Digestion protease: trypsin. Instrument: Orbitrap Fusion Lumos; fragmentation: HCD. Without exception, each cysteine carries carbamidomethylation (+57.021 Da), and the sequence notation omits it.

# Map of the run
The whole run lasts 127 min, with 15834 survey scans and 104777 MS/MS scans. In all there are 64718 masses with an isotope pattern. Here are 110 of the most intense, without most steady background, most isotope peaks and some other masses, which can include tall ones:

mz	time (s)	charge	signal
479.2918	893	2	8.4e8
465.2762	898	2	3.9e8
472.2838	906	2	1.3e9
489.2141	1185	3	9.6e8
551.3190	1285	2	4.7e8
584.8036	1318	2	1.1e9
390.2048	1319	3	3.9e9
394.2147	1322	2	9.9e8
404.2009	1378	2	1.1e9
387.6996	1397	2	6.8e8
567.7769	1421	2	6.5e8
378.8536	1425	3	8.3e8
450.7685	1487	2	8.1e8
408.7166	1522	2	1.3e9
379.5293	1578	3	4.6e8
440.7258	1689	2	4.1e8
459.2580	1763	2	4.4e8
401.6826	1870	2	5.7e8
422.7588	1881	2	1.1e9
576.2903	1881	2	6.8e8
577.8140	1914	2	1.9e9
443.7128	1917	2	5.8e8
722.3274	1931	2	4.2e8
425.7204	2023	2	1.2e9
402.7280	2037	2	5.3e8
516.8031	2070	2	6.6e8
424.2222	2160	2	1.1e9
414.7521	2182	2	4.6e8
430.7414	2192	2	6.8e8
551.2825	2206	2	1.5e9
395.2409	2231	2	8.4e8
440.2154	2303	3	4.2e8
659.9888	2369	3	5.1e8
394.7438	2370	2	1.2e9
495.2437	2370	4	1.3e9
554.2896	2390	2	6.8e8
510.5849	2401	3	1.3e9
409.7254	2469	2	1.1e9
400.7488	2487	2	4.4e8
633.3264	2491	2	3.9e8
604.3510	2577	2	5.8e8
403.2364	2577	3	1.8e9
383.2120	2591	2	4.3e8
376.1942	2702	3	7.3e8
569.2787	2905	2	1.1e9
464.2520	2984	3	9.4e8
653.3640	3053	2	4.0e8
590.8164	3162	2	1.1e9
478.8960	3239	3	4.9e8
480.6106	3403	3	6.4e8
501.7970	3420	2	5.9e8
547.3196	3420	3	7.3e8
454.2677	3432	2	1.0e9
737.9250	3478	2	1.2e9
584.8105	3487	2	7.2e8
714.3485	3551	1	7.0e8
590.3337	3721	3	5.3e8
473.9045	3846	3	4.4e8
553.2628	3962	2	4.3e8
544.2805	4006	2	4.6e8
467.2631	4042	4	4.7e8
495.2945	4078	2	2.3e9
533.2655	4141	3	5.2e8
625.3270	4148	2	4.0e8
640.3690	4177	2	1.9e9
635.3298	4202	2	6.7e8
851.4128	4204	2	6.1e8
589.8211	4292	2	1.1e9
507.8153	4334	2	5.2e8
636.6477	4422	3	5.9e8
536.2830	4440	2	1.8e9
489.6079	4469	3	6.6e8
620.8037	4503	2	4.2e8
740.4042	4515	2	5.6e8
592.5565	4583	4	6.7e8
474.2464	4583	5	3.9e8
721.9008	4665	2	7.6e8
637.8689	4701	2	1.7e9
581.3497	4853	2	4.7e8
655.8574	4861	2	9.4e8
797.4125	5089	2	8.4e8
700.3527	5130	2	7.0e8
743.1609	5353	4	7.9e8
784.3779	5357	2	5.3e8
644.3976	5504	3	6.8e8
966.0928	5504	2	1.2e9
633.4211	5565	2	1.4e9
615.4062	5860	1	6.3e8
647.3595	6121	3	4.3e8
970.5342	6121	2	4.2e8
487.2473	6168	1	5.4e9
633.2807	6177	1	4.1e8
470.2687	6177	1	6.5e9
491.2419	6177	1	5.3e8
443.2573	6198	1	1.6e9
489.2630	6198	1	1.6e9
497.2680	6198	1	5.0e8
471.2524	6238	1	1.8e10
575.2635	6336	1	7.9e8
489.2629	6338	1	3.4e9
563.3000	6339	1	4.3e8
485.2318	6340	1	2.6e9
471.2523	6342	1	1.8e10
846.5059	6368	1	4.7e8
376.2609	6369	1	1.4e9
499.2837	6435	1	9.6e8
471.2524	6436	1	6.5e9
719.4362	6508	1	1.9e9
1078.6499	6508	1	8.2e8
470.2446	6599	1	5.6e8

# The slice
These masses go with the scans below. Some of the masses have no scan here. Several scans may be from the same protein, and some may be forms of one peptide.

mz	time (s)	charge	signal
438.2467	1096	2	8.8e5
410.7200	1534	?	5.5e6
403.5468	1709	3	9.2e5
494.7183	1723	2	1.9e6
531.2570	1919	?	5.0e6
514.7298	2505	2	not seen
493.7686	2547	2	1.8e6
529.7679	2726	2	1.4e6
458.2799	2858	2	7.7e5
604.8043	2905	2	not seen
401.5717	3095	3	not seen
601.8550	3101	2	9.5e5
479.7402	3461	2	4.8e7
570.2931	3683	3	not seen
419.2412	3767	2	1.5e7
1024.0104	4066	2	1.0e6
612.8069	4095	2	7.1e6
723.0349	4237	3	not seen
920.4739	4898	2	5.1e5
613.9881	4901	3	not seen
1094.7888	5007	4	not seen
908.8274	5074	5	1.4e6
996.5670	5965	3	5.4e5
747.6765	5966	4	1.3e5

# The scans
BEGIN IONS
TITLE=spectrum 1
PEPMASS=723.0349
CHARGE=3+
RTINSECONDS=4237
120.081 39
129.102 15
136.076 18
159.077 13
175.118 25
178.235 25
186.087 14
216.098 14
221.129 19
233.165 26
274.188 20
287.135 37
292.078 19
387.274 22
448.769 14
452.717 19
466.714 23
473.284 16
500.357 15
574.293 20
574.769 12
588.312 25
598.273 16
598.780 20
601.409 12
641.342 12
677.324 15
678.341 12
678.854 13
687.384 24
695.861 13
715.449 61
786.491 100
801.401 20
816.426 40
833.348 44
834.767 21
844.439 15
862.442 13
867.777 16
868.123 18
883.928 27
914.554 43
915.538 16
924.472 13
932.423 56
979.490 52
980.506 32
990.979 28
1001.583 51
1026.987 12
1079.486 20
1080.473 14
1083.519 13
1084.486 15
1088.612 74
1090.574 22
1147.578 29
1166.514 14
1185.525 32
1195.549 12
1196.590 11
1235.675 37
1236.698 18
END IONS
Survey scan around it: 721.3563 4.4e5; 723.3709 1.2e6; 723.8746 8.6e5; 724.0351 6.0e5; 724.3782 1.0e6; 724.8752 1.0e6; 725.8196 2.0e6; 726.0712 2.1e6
Likeliest peptide: MCGKPAGMVFSSQANTLLVR (0.99)
Fragment ions: 175.118 is y1, 274.188 is y2, 387.274 is y3, 500.357 is y4, 601.409 is y5, 715.449 is y6, 786.491 is y7, 914.554 is y8, 1001.583 is y9, 1088.612 is y10, 1235.675 is y11, 292.078 is b2, 833.348 is b8, 932.423 is b9, 466.714 is b9 2+, 1079.486 is b10, 1166.514 is b11, 448.769 is y8-H2O 2+, 186.087 is AN internal, 216.098 is SQ internal, 287.135 is SQA internal, 120.081 is imm. F

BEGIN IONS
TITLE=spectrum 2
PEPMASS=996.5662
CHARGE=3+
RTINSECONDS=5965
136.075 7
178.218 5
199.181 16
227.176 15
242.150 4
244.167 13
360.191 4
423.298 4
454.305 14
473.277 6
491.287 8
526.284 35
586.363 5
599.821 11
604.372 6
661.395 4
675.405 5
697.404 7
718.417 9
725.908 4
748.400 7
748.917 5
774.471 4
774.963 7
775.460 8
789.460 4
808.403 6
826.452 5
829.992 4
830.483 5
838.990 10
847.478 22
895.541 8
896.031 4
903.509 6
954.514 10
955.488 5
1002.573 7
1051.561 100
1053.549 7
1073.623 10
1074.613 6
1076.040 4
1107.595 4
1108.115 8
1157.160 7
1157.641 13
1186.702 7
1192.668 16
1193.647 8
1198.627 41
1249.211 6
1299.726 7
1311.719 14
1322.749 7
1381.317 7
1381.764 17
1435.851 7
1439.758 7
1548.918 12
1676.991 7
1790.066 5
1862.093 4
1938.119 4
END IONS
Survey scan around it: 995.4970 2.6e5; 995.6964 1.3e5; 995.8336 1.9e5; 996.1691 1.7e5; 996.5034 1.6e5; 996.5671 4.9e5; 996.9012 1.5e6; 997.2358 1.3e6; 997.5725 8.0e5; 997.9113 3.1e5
Likeliest peptide: LLYTLAVNTHPVLLQIFPGAEGWPLPK (0.99)
Fragment ions: 244.167 is y2, 454.305 is y4, 697.404 is y6, 826.452 is y7, 954.514 is y9, 1051.561 is y10, 526.284 is y10 2+, 1198.627 is y11, 599.821 is y11 2+, 1311.719 is y12, 1439.758 is y13, 1862.093 is y17, 1107.595 is y20 2+, 1157.160 is y21 2+, 1192.668 is y22 2+, 1249.211 is y23 2+, 1299.726 is y24 2+, 227.176 is b2, 491.287 is b4, 604.372 is b5, 675.405 is b6, 774.471 is b7, 1322.749 is b12, 1435.851 is b13, 718.417 is b13 2+, 1548.918 is b14, 774.963 is b14 2+, 1676.991 is b15, 838.990 is b15 2+, 1790.066 is b16, 895.541 is b16 2+, 473.277 is b4-H2O, 586.363 is b5-H2O, 829.992 is b15-H2O 2+, 830.483 is b15-NH3 2+, 199.181 is a2, 242.150 is LQ internal, 423.298 is PVLL internal, 136.075 is imm. Y, 775.460 is b14 2+ isotope

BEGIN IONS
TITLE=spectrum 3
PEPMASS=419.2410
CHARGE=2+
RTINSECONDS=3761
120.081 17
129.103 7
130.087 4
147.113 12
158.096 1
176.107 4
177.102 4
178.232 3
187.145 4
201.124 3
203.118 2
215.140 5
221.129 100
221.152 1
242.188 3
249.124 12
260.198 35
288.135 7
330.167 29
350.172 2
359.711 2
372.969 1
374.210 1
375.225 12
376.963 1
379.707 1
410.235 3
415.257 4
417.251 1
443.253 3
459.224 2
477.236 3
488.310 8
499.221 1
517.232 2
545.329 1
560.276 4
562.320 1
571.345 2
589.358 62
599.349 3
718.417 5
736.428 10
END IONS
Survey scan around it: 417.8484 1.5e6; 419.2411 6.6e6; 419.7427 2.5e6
Likeliest peptide: TFTLDIK (0.99)
Fragment ions: 147.113 is y1, 260.198 is y2, 375.225 is y3, 488.310 is y4, 589.358 is y5, 736.428 is y6, 249.124 is b2, 350.172 is b3, 129.103 is y1-H2O, 130.087 is y1-NH3, 242.188 is y2-H2O, 571.345 is y5-H2O, 718.417 is y6-H2O, 359.711 is y6-H2O 2+, 560.276 is b5-H2O, 221.129 is a2, 410.235 is p-H2O 2+, 187.145 is TL-CO internal, 215.140 is TL internal, 330.167 is TLD internal, 443.253 is TLDI internal, 477.236 is FTLD internal, 120.081 is imm. F

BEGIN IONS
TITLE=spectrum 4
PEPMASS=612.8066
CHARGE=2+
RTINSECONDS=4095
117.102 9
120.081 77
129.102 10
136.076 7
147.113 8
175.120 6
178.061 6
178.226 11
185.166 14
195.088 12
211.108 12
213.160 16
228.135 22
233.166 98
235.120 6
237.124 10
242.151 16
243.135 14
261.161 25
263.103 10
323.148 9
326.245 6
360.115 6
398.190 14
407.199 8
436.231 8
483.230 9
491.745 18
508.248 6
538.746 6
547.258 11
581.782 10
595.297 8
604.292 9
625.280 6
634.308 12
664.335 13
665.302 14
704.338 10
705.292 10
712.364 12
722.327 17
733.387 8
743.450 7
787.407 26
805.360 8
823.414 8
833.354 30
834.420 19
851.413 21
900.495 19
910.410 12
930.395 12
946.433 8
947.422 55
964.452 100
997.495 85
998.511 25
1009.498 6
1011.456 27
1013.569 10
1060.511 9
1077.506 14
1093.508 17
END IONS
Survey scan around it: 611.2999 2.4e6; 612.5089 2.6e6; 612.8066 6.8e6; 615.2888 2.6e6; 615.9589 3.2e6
Likeliest peptide: FLGDRDFNQL (0.99)
Fragment ions: 964.452 is y8, 261.161 is b2, 704.338 is b6, 851.413 is b7, 483.230 is b8 2+, 1093.508 is b9, 547.258 is b9 2+, 242.151 is y2-H2O, 243.135 is y2-NH3, 946.433 is y8-H2O, 1060.511 is y9-NH3, 538.746 is b9-NH3 2+, 233.166 is a2, 823.414 is a7, 604.292 is p-NH3 2+, 263.103 is DF internal, 120.081 is imm. F

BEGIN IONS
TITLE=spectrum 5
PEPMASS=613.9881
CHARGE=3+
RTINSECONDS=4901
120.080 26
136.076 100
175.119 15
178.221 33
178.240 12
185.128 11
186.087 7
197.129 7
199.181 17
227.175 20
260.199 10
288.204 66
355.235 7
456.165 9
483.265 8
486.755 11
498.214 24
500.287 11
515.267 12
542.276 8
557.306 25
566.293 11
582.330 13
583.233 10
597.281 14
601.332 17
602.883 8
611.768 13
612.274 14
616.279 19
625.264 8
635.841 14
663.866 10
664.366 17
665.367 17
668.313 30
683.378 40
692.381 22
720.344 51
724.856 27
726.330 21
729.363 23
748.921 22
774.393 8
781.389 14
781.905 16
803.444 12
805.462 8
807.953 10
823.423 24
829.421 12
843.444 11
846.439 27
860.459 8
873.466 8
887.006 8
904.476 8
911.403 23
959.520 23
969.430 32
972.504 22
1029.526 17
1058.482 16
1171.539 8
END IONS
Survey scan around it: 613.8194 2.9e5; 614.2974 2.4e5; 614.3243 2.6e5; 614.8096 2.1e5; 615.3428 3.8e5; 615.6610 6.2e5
Likeliest peptide: IAVIGQSLFGQEVYCR (0.99)
Fragment ions: 175.119 is y1, 498.214 is y3, 597.281 is y4, 726.330 is y5, 911.403 is y7, 1058.482 is y8, 1171.539 is y9, 185.128 is b2, 120.080 is imm. F, 136.076 is imm. Y

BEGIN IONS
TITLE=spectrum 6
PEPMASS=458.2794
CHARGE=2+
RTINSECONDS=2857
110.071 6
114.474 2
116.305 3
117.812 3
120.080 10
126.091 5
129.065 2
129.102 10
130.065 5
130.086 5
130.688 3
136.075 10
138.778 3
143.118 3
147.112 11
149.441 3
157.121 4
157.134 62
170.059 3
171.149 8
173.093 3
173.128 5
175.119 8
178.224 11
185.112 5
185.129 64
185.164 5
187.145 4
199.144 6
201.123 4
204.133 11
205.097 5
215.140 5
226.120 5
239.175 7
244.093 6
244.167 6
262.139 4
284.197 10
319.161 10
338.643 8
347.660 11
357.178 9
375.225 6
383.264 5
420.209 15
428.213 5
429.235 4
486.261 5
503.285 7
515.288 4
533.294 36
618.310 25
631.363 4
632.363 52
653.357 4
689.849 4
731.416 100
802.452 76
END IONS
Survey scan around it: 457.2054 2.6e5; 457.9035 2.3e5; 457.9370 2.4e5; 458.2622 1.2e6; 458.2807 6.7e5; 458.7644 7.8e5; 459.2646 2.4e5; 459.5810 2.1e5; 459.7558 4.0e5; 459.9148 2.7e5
Likeliest peptide: IAVVLTDGK (0.99)
Fragment ions: 147.112 is y1, 204.133 is y2, 319.161 is y3, 420.209 is y4, 533.294 is y5, 632.363 is y6, 731.416 is y7, 802.452 is y8, 185.129 is b2, 284.197 is b3, 383.264 is b4, 129.102 is y1-H2O, 130.086 is y1-NH3, 515.288 is y5-H2O, 157.134 is a2, 171.149 is VV-CO internal, 187.145 is LT-CO internal, 199.144 is VV internal, 215.140 is LT internal, 429.235 is VLTD internal

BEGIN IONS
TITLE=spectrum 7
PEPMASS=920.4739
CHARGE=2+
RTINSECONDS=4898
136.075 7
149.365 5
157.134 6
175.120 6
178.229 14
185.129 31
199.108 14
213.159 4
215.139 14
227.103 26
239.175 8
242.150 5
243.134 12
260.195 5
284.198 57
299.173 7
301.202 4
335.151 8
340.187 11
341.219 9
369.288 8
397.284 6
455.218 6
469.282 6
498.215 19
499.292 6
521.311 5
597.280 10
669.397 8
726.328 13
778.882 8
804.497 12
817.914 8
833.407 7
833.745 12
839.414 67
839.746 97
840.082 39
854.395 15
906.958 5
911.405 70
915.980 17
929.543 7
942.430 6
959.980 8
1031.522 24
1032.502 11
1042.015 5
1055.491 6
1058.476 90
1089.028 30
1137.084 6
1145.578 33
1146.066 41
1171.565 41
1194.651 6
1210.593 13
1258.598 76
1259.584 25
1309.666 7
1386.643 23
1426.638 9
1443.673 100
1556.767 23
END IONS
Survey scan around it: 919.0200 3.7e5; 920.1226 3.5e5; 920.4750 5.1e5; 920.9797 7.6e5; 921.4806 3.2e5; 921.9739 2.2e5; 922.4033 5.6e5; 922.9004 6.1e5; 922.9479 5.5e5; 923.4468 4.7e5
The same neutral mass as scan 5, at another charge and at about the same time. Recurring here: that scan's b2, y1, y3, y4, y5, y7, y8 and y9.
Likeliest peptide: IAVIGQSLFGQEVYCR (0.99)
Fragment ions: 175.120 is y1, 335.151 is y2, 498.215 is y3, 597.280 is y4, 726.328 is y5, 854.395 is y6, 911.405 is y7, 1058.476 is y8, 1171.565 is y9, 1258.598 is y10, 1386.643 is y11, 1443.673 is y12, 1556.767 is y13, 778.882 is y13 2+, 185.129 is b2, 284.198 is b3, 397.284 is b4, 669.397 is b7, 929.543 is b9, 1426.638 is y12-NH3, 157.134 is a2, 369.288 is a4, 213.159 is VI internal, 299.173 is IGQ internal, 341.219 is AVIG internal, 136.075 is imm. Y

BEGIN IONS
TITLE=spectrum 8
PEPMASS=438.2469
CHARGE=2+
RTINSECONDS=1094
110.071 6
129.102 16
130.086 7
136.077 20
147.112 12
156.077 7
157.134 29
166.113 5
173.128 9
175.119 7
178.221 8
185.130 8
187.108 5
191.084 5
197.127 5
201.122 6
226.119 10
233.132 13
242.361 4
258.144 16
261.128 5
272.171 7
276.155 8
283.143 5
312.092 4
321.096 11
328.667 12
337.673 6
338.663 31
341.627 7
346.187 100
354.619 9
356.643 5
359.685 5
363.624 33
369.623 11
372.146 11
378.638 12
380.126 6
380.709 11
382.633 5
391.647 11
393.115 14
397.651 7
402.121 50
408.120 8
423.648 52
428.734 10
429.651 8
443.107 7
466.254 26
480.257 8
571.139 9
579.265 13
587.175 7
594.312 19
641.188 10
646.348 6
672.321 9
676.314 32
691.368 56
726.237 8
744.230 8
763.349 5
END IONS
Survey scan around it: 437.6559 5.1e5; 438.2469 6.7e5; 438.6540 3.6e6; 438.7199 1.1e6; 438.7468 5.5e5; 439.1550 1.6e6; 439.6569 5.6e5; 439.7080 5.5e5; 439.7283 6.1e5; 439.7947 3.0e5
Likeliest peptide: ALPQGHPR (0.95)
Fragment ions: 175.119 is y1, 272.171 is y2, 466.254 is y4, 594.312 is y5, 691.368 is y6, 346.187 is y6 2+, 185.130 is b2, 337.673 is y6-NH3 2+, 157.134 is a2, 283.143 is PQG internal, 110.071 is imm. H

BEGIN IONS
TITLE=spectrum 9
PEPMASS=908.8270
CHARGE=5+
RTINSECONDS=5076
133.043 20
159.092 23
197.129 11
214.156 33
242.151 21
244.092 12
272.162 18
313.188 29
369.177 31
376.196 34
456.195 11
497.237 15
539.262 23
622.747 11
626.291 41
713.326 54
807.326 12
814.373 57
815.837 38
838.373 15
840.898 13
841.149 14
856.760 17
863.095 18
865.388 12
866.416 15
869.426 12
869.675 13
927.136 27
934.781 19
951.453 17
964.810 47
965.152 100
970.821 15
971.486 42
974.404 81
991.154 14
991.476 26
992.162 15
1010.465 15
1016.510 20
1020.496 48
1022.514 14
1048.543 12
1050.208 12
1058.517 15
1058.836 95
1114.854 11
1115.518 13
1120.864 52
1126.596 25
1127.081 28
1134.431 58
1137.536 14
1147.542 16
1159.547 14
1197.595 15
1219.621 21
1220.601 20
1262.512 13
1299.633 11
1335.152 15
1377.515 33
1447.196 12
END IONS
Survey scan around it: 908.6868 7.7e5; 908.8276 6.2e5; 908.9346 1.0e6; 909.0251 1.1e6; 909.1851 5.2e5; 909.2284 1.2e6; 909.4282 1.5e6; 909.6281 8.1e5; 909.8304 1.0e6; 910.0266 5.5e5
Likeliest peptide: QLACGEGVADLIIGHLCIRHEENPINPGVDQCCTSSYSNR (0.90)
Fragment ions: 376.196 is y3, 539.262 is y4, 626.291 is y5, 713.326 is y6, 814.373 is y7, 974.404 is y8, 1134.431 is y9, 1377.515 is y11, 815.837 is y14 2+, 242.151 is b2, 313.188 is b3, 970.821 is b26 3+, 622.747 is y10-H2O 2+, 807.326 is y14-NH3 2+, 456.195 is b4-NH3, 214.156 is a2, 244.092 is GEG internal, 369.177 is PGVD internal, 497.237 is PGVDQ internal, 133.043 is imm. C(cam)

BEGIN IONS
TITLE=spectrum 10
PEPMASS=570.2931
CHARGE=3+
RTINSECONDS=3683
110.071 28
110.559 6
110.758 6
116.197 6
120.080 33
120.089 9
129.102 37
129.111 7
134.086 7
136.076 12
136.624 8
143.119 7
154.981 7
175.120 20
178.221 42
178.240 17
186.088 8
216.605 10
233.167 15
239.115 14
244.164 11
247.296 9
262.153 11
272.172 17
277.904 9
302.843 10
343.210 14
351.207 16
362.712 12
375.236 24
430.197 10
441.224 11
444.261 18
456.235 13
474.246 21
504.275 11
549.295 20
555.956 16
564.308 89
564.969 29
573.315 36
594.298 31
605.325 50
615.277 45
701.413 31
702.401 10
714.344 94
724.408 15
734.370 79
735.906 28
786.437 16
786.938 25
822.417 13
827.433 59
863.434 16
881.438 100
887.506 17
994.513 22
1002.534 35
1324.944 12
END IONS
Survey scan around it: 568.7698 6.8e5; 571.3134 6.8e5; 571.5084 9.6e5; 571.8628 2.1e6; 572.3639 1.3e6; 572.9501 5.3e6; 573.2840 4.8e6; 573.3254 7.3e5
Likeliest peptide: KN[Deamidated]GEGQVLFETEISR picked at isotope +1 (0.90)
Fragment ions: 175.120 is y1, 262.153 is y2, 375.236 is y3, 504.275 is y4, 605.325 is y5, 734.370 is y6, 881.438 is y7, 441.224 is y7 2+, 994.513 is y8, 430.197 is b4, 615.277 is b6, 714.344 is b7, 827.433 is b8, 863.434 is y7-H2O, 186.088 is GQ internal, 120.080 is imm. F

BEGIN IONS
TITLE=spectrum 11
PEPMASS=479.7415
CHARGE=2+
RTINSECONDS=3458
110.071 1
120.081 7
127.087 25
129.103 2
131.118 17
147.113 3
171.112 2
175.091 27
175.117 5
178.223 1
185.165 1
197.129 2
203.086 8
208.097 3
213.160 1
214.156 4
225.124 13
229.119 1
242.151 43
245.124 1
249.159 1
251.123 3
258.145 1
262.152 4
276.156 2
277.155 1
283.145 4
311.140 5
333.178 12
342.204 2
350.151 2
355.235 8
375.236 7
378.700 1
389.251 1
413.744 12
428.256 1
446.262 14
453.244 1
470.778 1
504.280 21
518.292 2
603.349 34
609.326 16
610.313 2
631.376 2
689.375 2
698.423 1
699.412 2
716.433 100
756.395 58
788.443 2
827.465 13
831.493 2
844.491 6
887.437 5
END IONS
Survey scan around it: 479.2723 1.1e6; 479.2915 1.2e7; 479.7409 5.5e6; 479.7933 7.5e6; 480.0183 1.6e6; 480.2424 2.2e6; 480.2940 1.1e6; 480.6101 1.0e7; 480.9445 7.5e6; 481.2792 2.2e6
Likeliest peptide: AMFYIGEK (0.99)
Fragment ions: 147.113 is y1, 276.156 is y2, 333.178 is y3, 446.262 is y4, 609.326 is y5, 756.395 is y6, 378.700 is y6 2+, 887.437 is y7, 203.086 is b2, 350.151 is b3, 129.103 is y1-H2O, 258.145 is y2-H2O, 428.256 is y4-H2O, 175.091 is a2, 120.081 is imm. F
Looks chimeric with: KHLEINPDHSIIETLR/4 at m/z 479.52, with 175.117 is y1, 389.251 is y3, 518.292 is y4, 631.376 is y5, 831.493 is y7

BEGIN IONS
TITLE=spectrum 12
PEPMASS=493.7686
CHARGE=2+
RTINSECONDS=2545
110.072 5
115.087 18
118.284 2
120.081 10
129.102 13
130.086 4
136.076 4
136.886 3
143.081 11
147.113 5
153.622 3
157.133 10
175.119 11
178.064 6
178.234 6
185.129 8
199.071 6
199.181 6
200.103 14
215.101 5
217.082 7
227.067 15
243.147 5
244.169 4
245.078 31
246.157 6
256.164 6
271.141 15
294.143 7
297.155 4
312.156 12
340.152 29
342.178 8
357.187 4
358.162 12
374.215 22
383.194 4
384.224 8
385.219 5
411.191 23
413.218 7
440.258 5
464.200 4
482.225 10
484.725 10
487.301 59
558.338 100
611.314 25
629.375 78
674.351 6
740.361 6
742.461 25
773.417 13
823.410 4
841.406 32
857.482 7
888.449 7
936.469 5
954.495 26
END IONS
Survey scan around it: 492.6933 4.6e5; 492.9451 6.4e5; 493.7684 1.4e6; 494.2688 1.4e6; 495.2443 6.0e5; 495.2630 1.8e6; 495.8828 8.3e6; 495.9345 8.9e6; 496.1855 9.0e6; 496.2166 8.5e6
Likeliest peptide: EDLAALQAR (0.99)
Fragment ions: 175.119 is y1, 246.157 is y2, 374.215 is y3, 487.301 is y4, 558.338 is y5, 629.375 is y6, 742.461 is y7, 857.482 is y8, 245.078 is b2, 358.162 is b3, 357.187 is y3-NH3, 227.067 is b2-H2O, 340.152 is b3-H2O, 411.191 is b4-H2O, 482.225 is b5-H2O, 217.082 is a2, 115.087 is AA-CO internal, 143.081 is AA internal, 157.133 is LA-CO internal, 185.129 is LA internal, 200.103 is QA internal, 256.164 is LAA internal, 384.224 is AALQ internal

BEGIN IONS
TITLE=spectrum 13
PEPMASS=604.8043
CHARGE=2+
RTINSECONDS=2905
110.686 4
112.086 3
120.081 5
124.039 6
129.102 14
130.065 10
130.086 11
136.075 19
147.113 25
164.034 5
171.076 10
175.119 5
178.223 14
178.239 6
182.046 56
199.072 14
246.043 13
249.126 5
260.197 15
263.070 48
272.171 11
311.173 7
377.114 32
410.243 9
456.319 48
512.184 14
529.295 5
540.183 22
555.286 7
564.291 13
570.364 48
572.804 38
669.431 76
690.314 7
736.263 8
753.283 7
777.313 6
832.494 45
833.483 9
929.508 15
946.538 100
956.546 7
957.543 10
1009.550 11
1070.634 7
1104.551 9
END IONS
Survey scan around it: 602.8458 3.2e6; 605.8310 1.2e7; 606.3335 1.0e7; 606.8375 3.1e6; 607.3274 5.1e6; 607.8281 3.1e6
Likeliest peptide: DM[Oxidation]NYVNPVIK (0.99)
Fragment ions: 147.113 is y1, 260.197 is y2, 456.319 is y4, 570.364 is y5, 669.431 is y6, 832.494 is y7, 946.538 is y8, 263.070 is b2, 377.114 is b3, 753.283 is b6, 129.102 is y1-H2O, 130.086 is y1-NH3, 929.508 is y8-NH3, 199.072 is b2-CH4SO, 736.263 is b6-NH3, 572.804 is p-CH4SO 2+, 311.173 is VNP internal, 410.243 is VNPV internal, 136.075 is imm. Y

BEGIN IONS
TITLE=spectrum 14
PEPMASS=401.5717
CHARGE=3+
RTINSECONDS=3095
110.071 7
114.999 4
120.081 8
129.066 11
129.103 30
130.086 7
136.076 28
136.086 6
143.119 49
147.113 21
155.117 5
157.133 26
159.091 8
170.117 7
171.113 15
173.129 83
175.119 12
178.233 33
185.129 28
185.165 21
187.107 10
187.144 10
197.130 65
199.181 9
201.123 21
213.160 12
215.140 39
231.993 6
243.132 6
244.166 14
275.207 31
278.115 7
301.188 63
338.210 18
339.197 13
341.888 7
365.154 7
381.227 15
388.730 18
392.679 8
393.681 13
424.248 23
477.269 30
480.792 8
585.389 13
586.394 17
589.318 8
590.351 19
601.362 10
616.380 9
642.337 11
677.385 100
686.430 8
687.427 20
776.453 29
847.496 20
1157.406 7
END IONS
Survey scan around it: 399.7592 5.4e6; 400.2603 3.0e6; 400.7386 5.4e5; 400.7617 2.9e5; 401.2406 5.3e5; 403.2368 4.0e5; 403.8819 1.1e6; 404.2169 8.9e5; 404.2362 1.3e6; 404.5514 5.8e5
Likeliest peptide: EILAVSLSDKK (0.99)
Fragment ions: 147.113 is y1, 275.207 is y2, 477.269 is y4, 590.351 is y5, 677.385 is y6, 339.197 is y6 2+, 776.453 is y7, 388.730 is y7 2+, 847.496 is y8, 424.248 is y8 2+, 480.792 is y9 2+, 243.132 is b2, 129.103 is y1-H2O, 130.086 is y1-NH3, 187.107 is y3-NH3 2+, 338.210 is b3-H2O, 215.140 is a2

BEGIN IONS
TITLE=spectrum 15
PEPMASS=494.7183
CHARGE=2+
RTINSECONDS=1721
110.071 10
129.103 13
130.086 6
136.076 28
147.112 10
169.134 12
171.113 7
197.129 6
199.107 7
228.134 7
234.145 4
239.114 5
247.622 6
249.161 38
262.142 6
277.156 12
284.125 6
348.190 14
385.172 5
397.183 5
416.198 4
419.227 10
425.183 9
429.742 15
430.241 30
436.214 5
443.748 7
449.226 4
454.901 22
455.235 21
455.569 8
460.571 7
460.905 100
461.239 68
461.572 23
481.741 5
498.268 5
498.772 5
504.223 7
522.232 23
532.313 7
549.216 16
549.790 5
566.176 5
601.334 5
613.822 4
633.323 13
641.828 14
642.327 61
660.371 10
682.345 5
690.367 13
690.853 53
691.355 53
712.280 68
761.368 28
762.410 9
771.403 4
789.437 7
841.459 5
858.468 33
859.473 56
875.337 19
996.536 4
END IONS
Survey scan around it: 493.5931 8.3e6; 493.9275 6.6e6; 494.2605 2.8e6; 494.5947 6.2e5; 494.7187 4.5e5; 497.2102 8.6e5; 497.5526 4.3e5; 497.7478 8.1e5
Likeliest peptide: LYYGDDDK (0.99)
Fragment ions: 147.112 is y1, 262.142 is y2, 549.216 is y5, 712.280 is y6, 875.337 is y7, 277.156 is b2, 129.103 is y1-H2O, 130.086 is y1-NH3, 249.161 is a2, 136.076 is imm. Y
Looks chimeric with: VPGETHPTQLAGGSK/3 at m/z 493.59, with 197.129 is b2, 234.145 is y2, 348.190 is y4, 419.227 is y5, 532.313 is y6, 660.371 is y7, 858.468 is y9

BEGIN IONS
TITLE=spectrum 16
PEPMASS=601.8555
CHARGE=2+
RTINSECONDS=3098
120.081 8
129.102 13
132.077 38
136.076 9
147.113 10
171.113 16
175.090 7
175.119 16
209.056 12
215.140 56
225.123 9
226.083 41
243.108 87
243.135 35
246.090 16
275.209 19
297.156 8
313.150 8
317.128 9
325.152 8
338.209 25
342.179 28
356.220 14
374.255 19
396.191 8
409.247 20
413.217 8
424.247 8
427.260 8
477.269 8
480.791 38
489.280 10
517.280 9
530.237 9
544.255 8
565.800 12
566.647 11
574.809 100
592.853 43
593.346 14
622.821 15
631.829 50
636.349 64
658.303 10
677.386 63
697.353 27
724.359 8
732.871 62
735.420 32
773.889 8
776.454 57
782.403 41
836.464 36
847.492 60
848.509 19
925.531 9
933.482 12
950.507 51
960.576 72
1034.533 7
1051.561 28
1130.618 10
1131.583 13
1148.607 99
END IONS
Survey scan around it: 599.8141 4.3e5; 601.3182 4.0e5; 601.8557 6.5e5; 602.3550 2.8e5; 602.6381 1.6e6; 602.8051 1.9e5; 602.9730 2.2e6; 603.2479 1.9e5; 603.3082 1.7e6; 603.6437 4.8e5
The same neutral mass as scan 14, in a different charge state and at about the same time. Shared peaks include that scan's y1, y2, y4, y6, y7, y8, y8 2+ and y9 2+.
Likeliest peptide: EILAVSLSDKK (0.99)
Fragment ions: 147.113 is y1, 275.209 is y2, 477.269 is y4, 677.386 is y6, 776.454 is y7, 847.492 is y8, 424.247 is y8 2+, 960.576 is y9, 480.791 is y9 2+, 243.135 is b2, 356.220 is b3, 427.260 is b4, 129.102 is y1-H2O, 225.123 is b2-H2O, 338.209 is b3-H2O, 409.247 is b4-H2O, 215.140 is a2, 592.853 is p-H2O 2+, 593.346 is p-NH3 2+
Looks chimeric with: NQVAMNPTNTVFDAKR/3 at m/z 602.64, with 175.119 is y1, 243.108 is b2, 342.179 is b3, 374.255 is y3, 413.217 is b4, 489.280 is y4, 544.255 is b5, 636.349 is y5, 658.303 is b6, 735.420 is y6, 836.464 is y7, 950.507 is y8, 1051.561 is y9, 1148.607 is y10

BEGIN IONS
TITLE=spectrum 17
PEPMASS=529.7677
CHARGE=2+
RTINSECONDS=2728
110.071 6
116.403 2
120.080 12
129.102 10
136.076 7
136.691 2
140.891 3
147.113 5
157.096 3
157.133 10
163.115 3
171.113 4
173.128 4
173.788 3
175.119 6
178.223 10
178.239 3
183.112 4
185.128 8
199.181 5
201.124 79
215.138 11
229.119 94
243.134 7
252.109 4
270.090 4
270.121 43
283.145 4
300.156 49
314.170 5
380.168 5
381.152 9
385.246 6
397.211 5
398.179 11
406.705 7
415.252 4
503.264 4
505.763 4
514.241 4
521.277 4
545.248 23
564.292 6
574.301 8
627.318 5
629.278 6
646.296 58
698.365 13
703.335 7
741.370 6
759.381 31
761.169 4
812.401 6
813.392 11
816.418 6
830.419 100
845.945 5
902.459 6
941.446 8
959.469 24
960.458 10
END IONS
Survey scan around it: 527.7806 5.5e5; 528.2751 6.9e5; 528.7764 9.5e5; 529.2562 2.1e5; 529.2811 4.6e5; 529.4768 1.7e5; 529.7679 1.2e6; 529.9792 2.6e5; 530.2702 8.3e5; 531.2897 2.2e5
Likeliest peptide: VEALTFQHN (0.99)
Fragment ions: 270.121 is y2, 398.179 is y3, 545.248 is y4, 646.296 is y5, 759.381 is y6, 830.419 is y7, 959.469 is y8, 229.119 is b2, 300.156 is b3, 252.109 is y2-H2O, 380.168 is y3-H2O, 381.152 is y3-NH3, 741.370 is y6-H2O, 812.401 is y7-H2O, 813.392 is y7-NH3, 406.705 is y7-H2O 2+, 941.446 is y8-H2O, 201.124 is a2, 157.133 is AL-CO internal, 185.128 is AL internal, 215.138 is LT internal, 314.170 is EAL internal, 514.241 is TFQH internal, 110.071 is imm. H, 120.080 is imm. F

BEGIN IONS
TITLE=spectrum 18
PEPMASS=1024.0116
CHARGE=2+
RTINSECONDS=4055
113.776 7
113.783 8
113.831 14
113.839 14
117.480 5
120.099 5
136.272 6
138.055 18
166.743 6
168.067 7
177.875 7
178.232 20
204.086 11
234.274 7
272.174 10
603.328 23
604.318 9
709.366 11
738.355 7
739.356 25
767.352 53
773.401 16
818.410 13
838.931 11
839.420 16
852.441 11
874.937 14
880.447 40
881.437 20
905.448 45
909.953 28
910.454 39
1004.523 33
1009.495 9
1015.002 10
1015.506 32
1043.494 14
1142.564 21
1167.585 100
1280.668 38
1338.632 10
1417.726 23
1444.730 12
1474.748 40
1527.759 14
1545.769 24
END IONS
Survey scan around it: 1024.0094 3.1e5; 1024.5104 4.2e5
Likeliest peptide: LDAAMAGHIYVSGSAPSFPR (0.99)
Fragment ions: 272.174 is y2, 603.328 is y5, 818.410 is y8, 905.448 is y9, 1004.523 is y10, 1167.585 is y11, 1280.668 is y12, 1417.726 is y13, 709.366 is y13 2+, 1474.748 is y14, 1545.769 is y15, 773.401 is y15 2+, 838.931 is y16 2+, 909.953 is y18 2+, 767.352 is b8, 880.447 is b9, 1043.494 is b10, 1142.564 is b11, 1527.759 is y15-H2O, 739.356 is a8, 852.441 is a9, 1015.002 is p-H2O 2+, 1015.506 is p-NH3 2+, 910.454 is y18 2+ isotope

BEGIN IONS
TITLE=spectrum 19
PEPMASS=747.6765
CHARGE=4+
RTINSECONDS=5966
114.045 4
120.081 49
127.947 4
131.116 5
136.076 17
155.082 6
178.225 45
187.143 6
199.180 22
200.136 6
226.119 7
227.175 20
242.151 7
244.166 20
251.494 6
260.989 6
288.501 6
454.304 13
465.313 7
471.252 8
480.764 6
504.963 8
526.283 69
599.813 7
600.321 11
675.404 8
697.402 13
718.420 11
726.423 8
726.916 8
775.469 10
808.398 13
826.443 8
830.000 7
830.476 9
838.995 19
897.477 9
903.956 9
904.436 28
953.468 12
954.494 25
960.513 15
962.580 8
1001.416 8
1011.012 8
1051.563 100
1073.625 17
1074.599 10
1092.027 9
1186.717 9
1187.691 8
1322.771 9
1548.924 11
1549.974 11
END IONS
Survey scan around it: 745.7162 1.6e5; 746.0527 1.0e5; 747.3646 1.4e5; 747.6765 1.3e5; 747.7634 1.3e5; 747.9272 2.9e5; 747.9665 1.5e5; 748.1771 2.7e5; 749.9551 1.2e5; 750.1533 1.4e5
Same neutral mass as scan 2, at another charge and at about the same time. The peaks in common include scan 2's y2, y4, y6, y7, y9, y10, y10 2+ and y11 2+.
Likeliest peptide: LLYTLAVNTHPVLLQIFPGAEGWPLPK (0.99)
Fragment ions: 244.166 is y2, 454.304 is y4, 697.402 is y6, 826.443 is y7, 897.477 is y8, 954.494 is y9, 1051.563 is y10, 526.283 is y10 2+, 599.813 is y11 2+, 227.175 is b2, 675.404 is b6, 1322.771 is b12, 718.420 is b13 2+, 1548.924 is b14, 838.995 is b15 2+, 830.000 is b15-H2O 2+, 830.476 is b15-NH3 2+, 199.180 is a2, 155.082 is PG internal, 226.119 is PGA internal, 242.151 is LQ internal, 120.081 is imm. F, 136.076 is imm. Y

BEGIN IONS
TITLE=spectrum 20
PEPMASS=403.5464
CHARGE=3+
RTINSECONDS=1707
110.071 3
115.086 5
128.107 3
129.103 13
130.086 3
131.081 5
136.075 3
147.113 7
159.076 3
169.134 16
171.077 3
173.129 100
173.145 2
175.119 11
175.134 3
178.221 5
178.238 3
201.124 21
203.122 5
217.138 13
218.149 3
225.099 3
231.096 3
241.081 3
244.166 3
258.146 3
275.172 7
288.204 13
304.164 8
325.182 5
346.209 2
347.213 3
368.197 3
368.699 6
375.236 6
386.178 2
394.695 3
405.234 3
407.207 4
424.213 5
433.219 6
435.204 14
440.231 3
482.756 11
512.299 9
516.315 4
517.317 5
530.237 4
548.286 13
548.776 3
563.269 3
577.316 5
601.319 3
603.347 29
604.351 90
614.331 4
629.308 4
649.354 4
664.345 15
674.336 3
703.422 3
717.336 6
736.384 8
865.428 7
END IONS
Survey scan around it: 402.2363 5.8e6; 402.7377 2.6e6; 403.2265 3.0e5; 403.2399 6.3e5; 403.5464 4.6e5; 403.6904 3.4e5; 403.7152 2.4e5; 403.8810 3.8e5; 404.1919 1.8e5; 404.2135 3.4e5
Likeliest peptide: LMVESHHSLR (0.99)
Fragment ions: 175.119 is y1, 288.204 is y2, 375.236 is y3, 512.299 is y4, 649.354 is y5, 325.182 is y5 2+, 736.384 is y6, 368.699 is y6 2+, 865.428 is y7, 433.219 is y7 2+, 482.756 is y8 2+, 424.213 is y7-H2O 2+, 217.138 is a2, 110.071 is imm. H

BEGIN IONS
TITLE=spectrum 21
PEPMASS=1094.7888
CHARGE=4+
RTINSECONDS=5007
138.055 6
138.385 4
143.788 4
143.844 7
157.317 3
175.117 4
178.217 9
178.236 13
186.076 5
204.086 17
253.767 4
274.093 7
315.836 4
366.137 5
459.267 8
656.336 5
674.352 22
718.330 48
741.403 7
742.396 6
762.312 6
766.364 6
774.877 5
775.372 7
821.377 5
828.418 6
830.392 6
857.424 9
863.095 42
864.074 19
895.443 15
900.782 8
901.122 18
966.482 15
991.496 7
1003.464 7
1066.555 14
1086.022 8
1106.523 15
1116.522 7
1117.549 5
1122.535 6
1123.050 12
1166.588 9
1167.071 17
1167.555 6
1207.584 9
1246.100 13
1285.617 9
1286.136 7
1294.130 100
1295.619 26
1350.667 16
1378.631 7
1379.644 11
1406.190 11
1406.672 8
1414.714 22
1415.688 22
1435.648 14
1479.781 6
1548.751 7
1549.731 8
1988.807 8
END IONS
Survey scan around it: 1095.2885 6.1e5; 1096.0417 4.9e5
Likeliest peptide: TPFITNPGYDTGNGIQLPGTSGQQPSLGQQMIFEEHGFRR (0.85) / anything else (0.15)
Fragment ions: 175.117 is y1, 966.482 is y16 2+, 1123.050 is y19 2+, 1166.588 is y20 2+, 1294.130 is y23 2+, 863.095 is y23 3+, 1350.667 is y24 2+, 900.782 is y24 3+, 1414.714 is y25 2+, 459.267 is b4, 674.352 is b6, 828.418 is b8, 991.496 is b9, 1106.523 is b10, 1207.584 is b11, 1378.631 is b13, 1435.648 is b14, 1548.751 is b15, 1086.022 is y18-NH3 2+, 1285.617 is y23-NH3 2+, 1406.190 is y25-NH3 2+, 656.336 is b6-H2O, 901.122 is y24 3+ isotope, 1379.644 is b13 isotope

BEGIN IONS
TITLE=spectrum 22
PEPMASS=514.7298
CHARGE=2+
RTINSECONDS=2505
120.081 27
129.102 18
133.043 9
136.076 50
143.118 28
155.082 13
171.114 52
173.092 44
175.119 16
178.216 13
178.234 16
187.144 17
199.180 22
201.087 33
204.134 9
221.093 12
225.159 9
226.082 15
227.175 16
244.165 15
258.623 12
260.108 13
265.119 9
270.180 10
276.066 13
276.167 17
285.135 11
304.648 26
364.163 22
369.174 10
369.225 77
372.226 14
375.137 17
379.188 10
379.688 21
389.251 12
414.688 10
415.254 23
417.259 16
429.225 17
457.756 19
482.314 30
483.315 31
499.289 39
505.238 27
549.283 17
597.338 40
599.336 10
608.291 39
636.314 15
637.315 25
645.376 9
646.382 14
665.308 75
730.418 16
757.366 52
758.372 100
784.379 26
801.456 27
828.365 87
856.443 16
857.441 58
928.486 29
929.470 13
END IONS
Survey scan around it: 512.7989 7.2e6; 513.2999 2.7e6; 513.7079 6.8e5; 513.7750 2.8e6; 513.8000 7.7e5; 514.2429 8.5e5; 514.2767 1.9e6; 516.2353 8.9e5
Likeliest peptide: AEYGPFCGK (0.98)
Fragment ions: 204.134 is y2, 364.163 is y3, 608.291 is y5, 304.648 is y5 2+, 665.308 is y6, 828.365 is y7, 414.688 is y7 2+, 201.087 is b2, 129.102 is y1-H2O, 173.092 is a2, 120.081 is imm. F, 133.043 is imm. C(cam), 136.076 is imm. Y

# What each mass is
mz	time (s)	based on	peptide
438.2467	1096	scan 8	ALPQGHPR
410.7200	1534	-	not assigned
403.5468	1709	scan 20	LMVESHHSLR
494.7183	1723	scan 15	LYYGDDDK
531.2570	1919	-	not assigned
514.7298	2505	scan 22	AEYGPFCGK
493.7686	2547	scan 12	EDLAALQAR
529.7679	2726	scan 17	VEALTFQHN
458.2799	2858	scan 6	IAVVLTDGK
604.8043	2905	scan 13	DM[Oxidation]NYVNPVIK
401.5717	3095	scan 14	EILAVSLSDKK
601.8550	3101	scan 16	EILAVSLSDKK
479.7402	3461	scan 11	AMFYIGEK
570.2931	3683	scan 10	KN[Deamidated]GEGQVLFETEISR picked at isotope +1
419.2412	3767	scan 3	TFTLDIK
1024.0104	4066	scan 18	LDAAMAGHIYVSGSAPSFPR
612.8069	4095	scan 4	FLGDRDFNQL
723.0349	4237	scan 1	MCGKPAGMVFSSQANTLLVR
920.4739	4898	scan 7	IAVIGQSLFGQEVYCR
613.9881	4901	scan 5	IAVIGQSLFGQEVYCR
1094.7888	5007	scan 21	TPFITNPGYDTGNGIQLPGTSGQQPSLGQQMIFEEHGFRR
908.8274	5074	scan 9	QLACGEGVADLIIGHLCIRHEENPINPGVDQCCTSSYSNR
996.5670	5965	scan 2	LLYTLAVNTHPVLLQIFPGAEGWPLPK
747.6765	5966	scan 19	LLYTLAVNTHPVLLQIFPGAEGWPLPK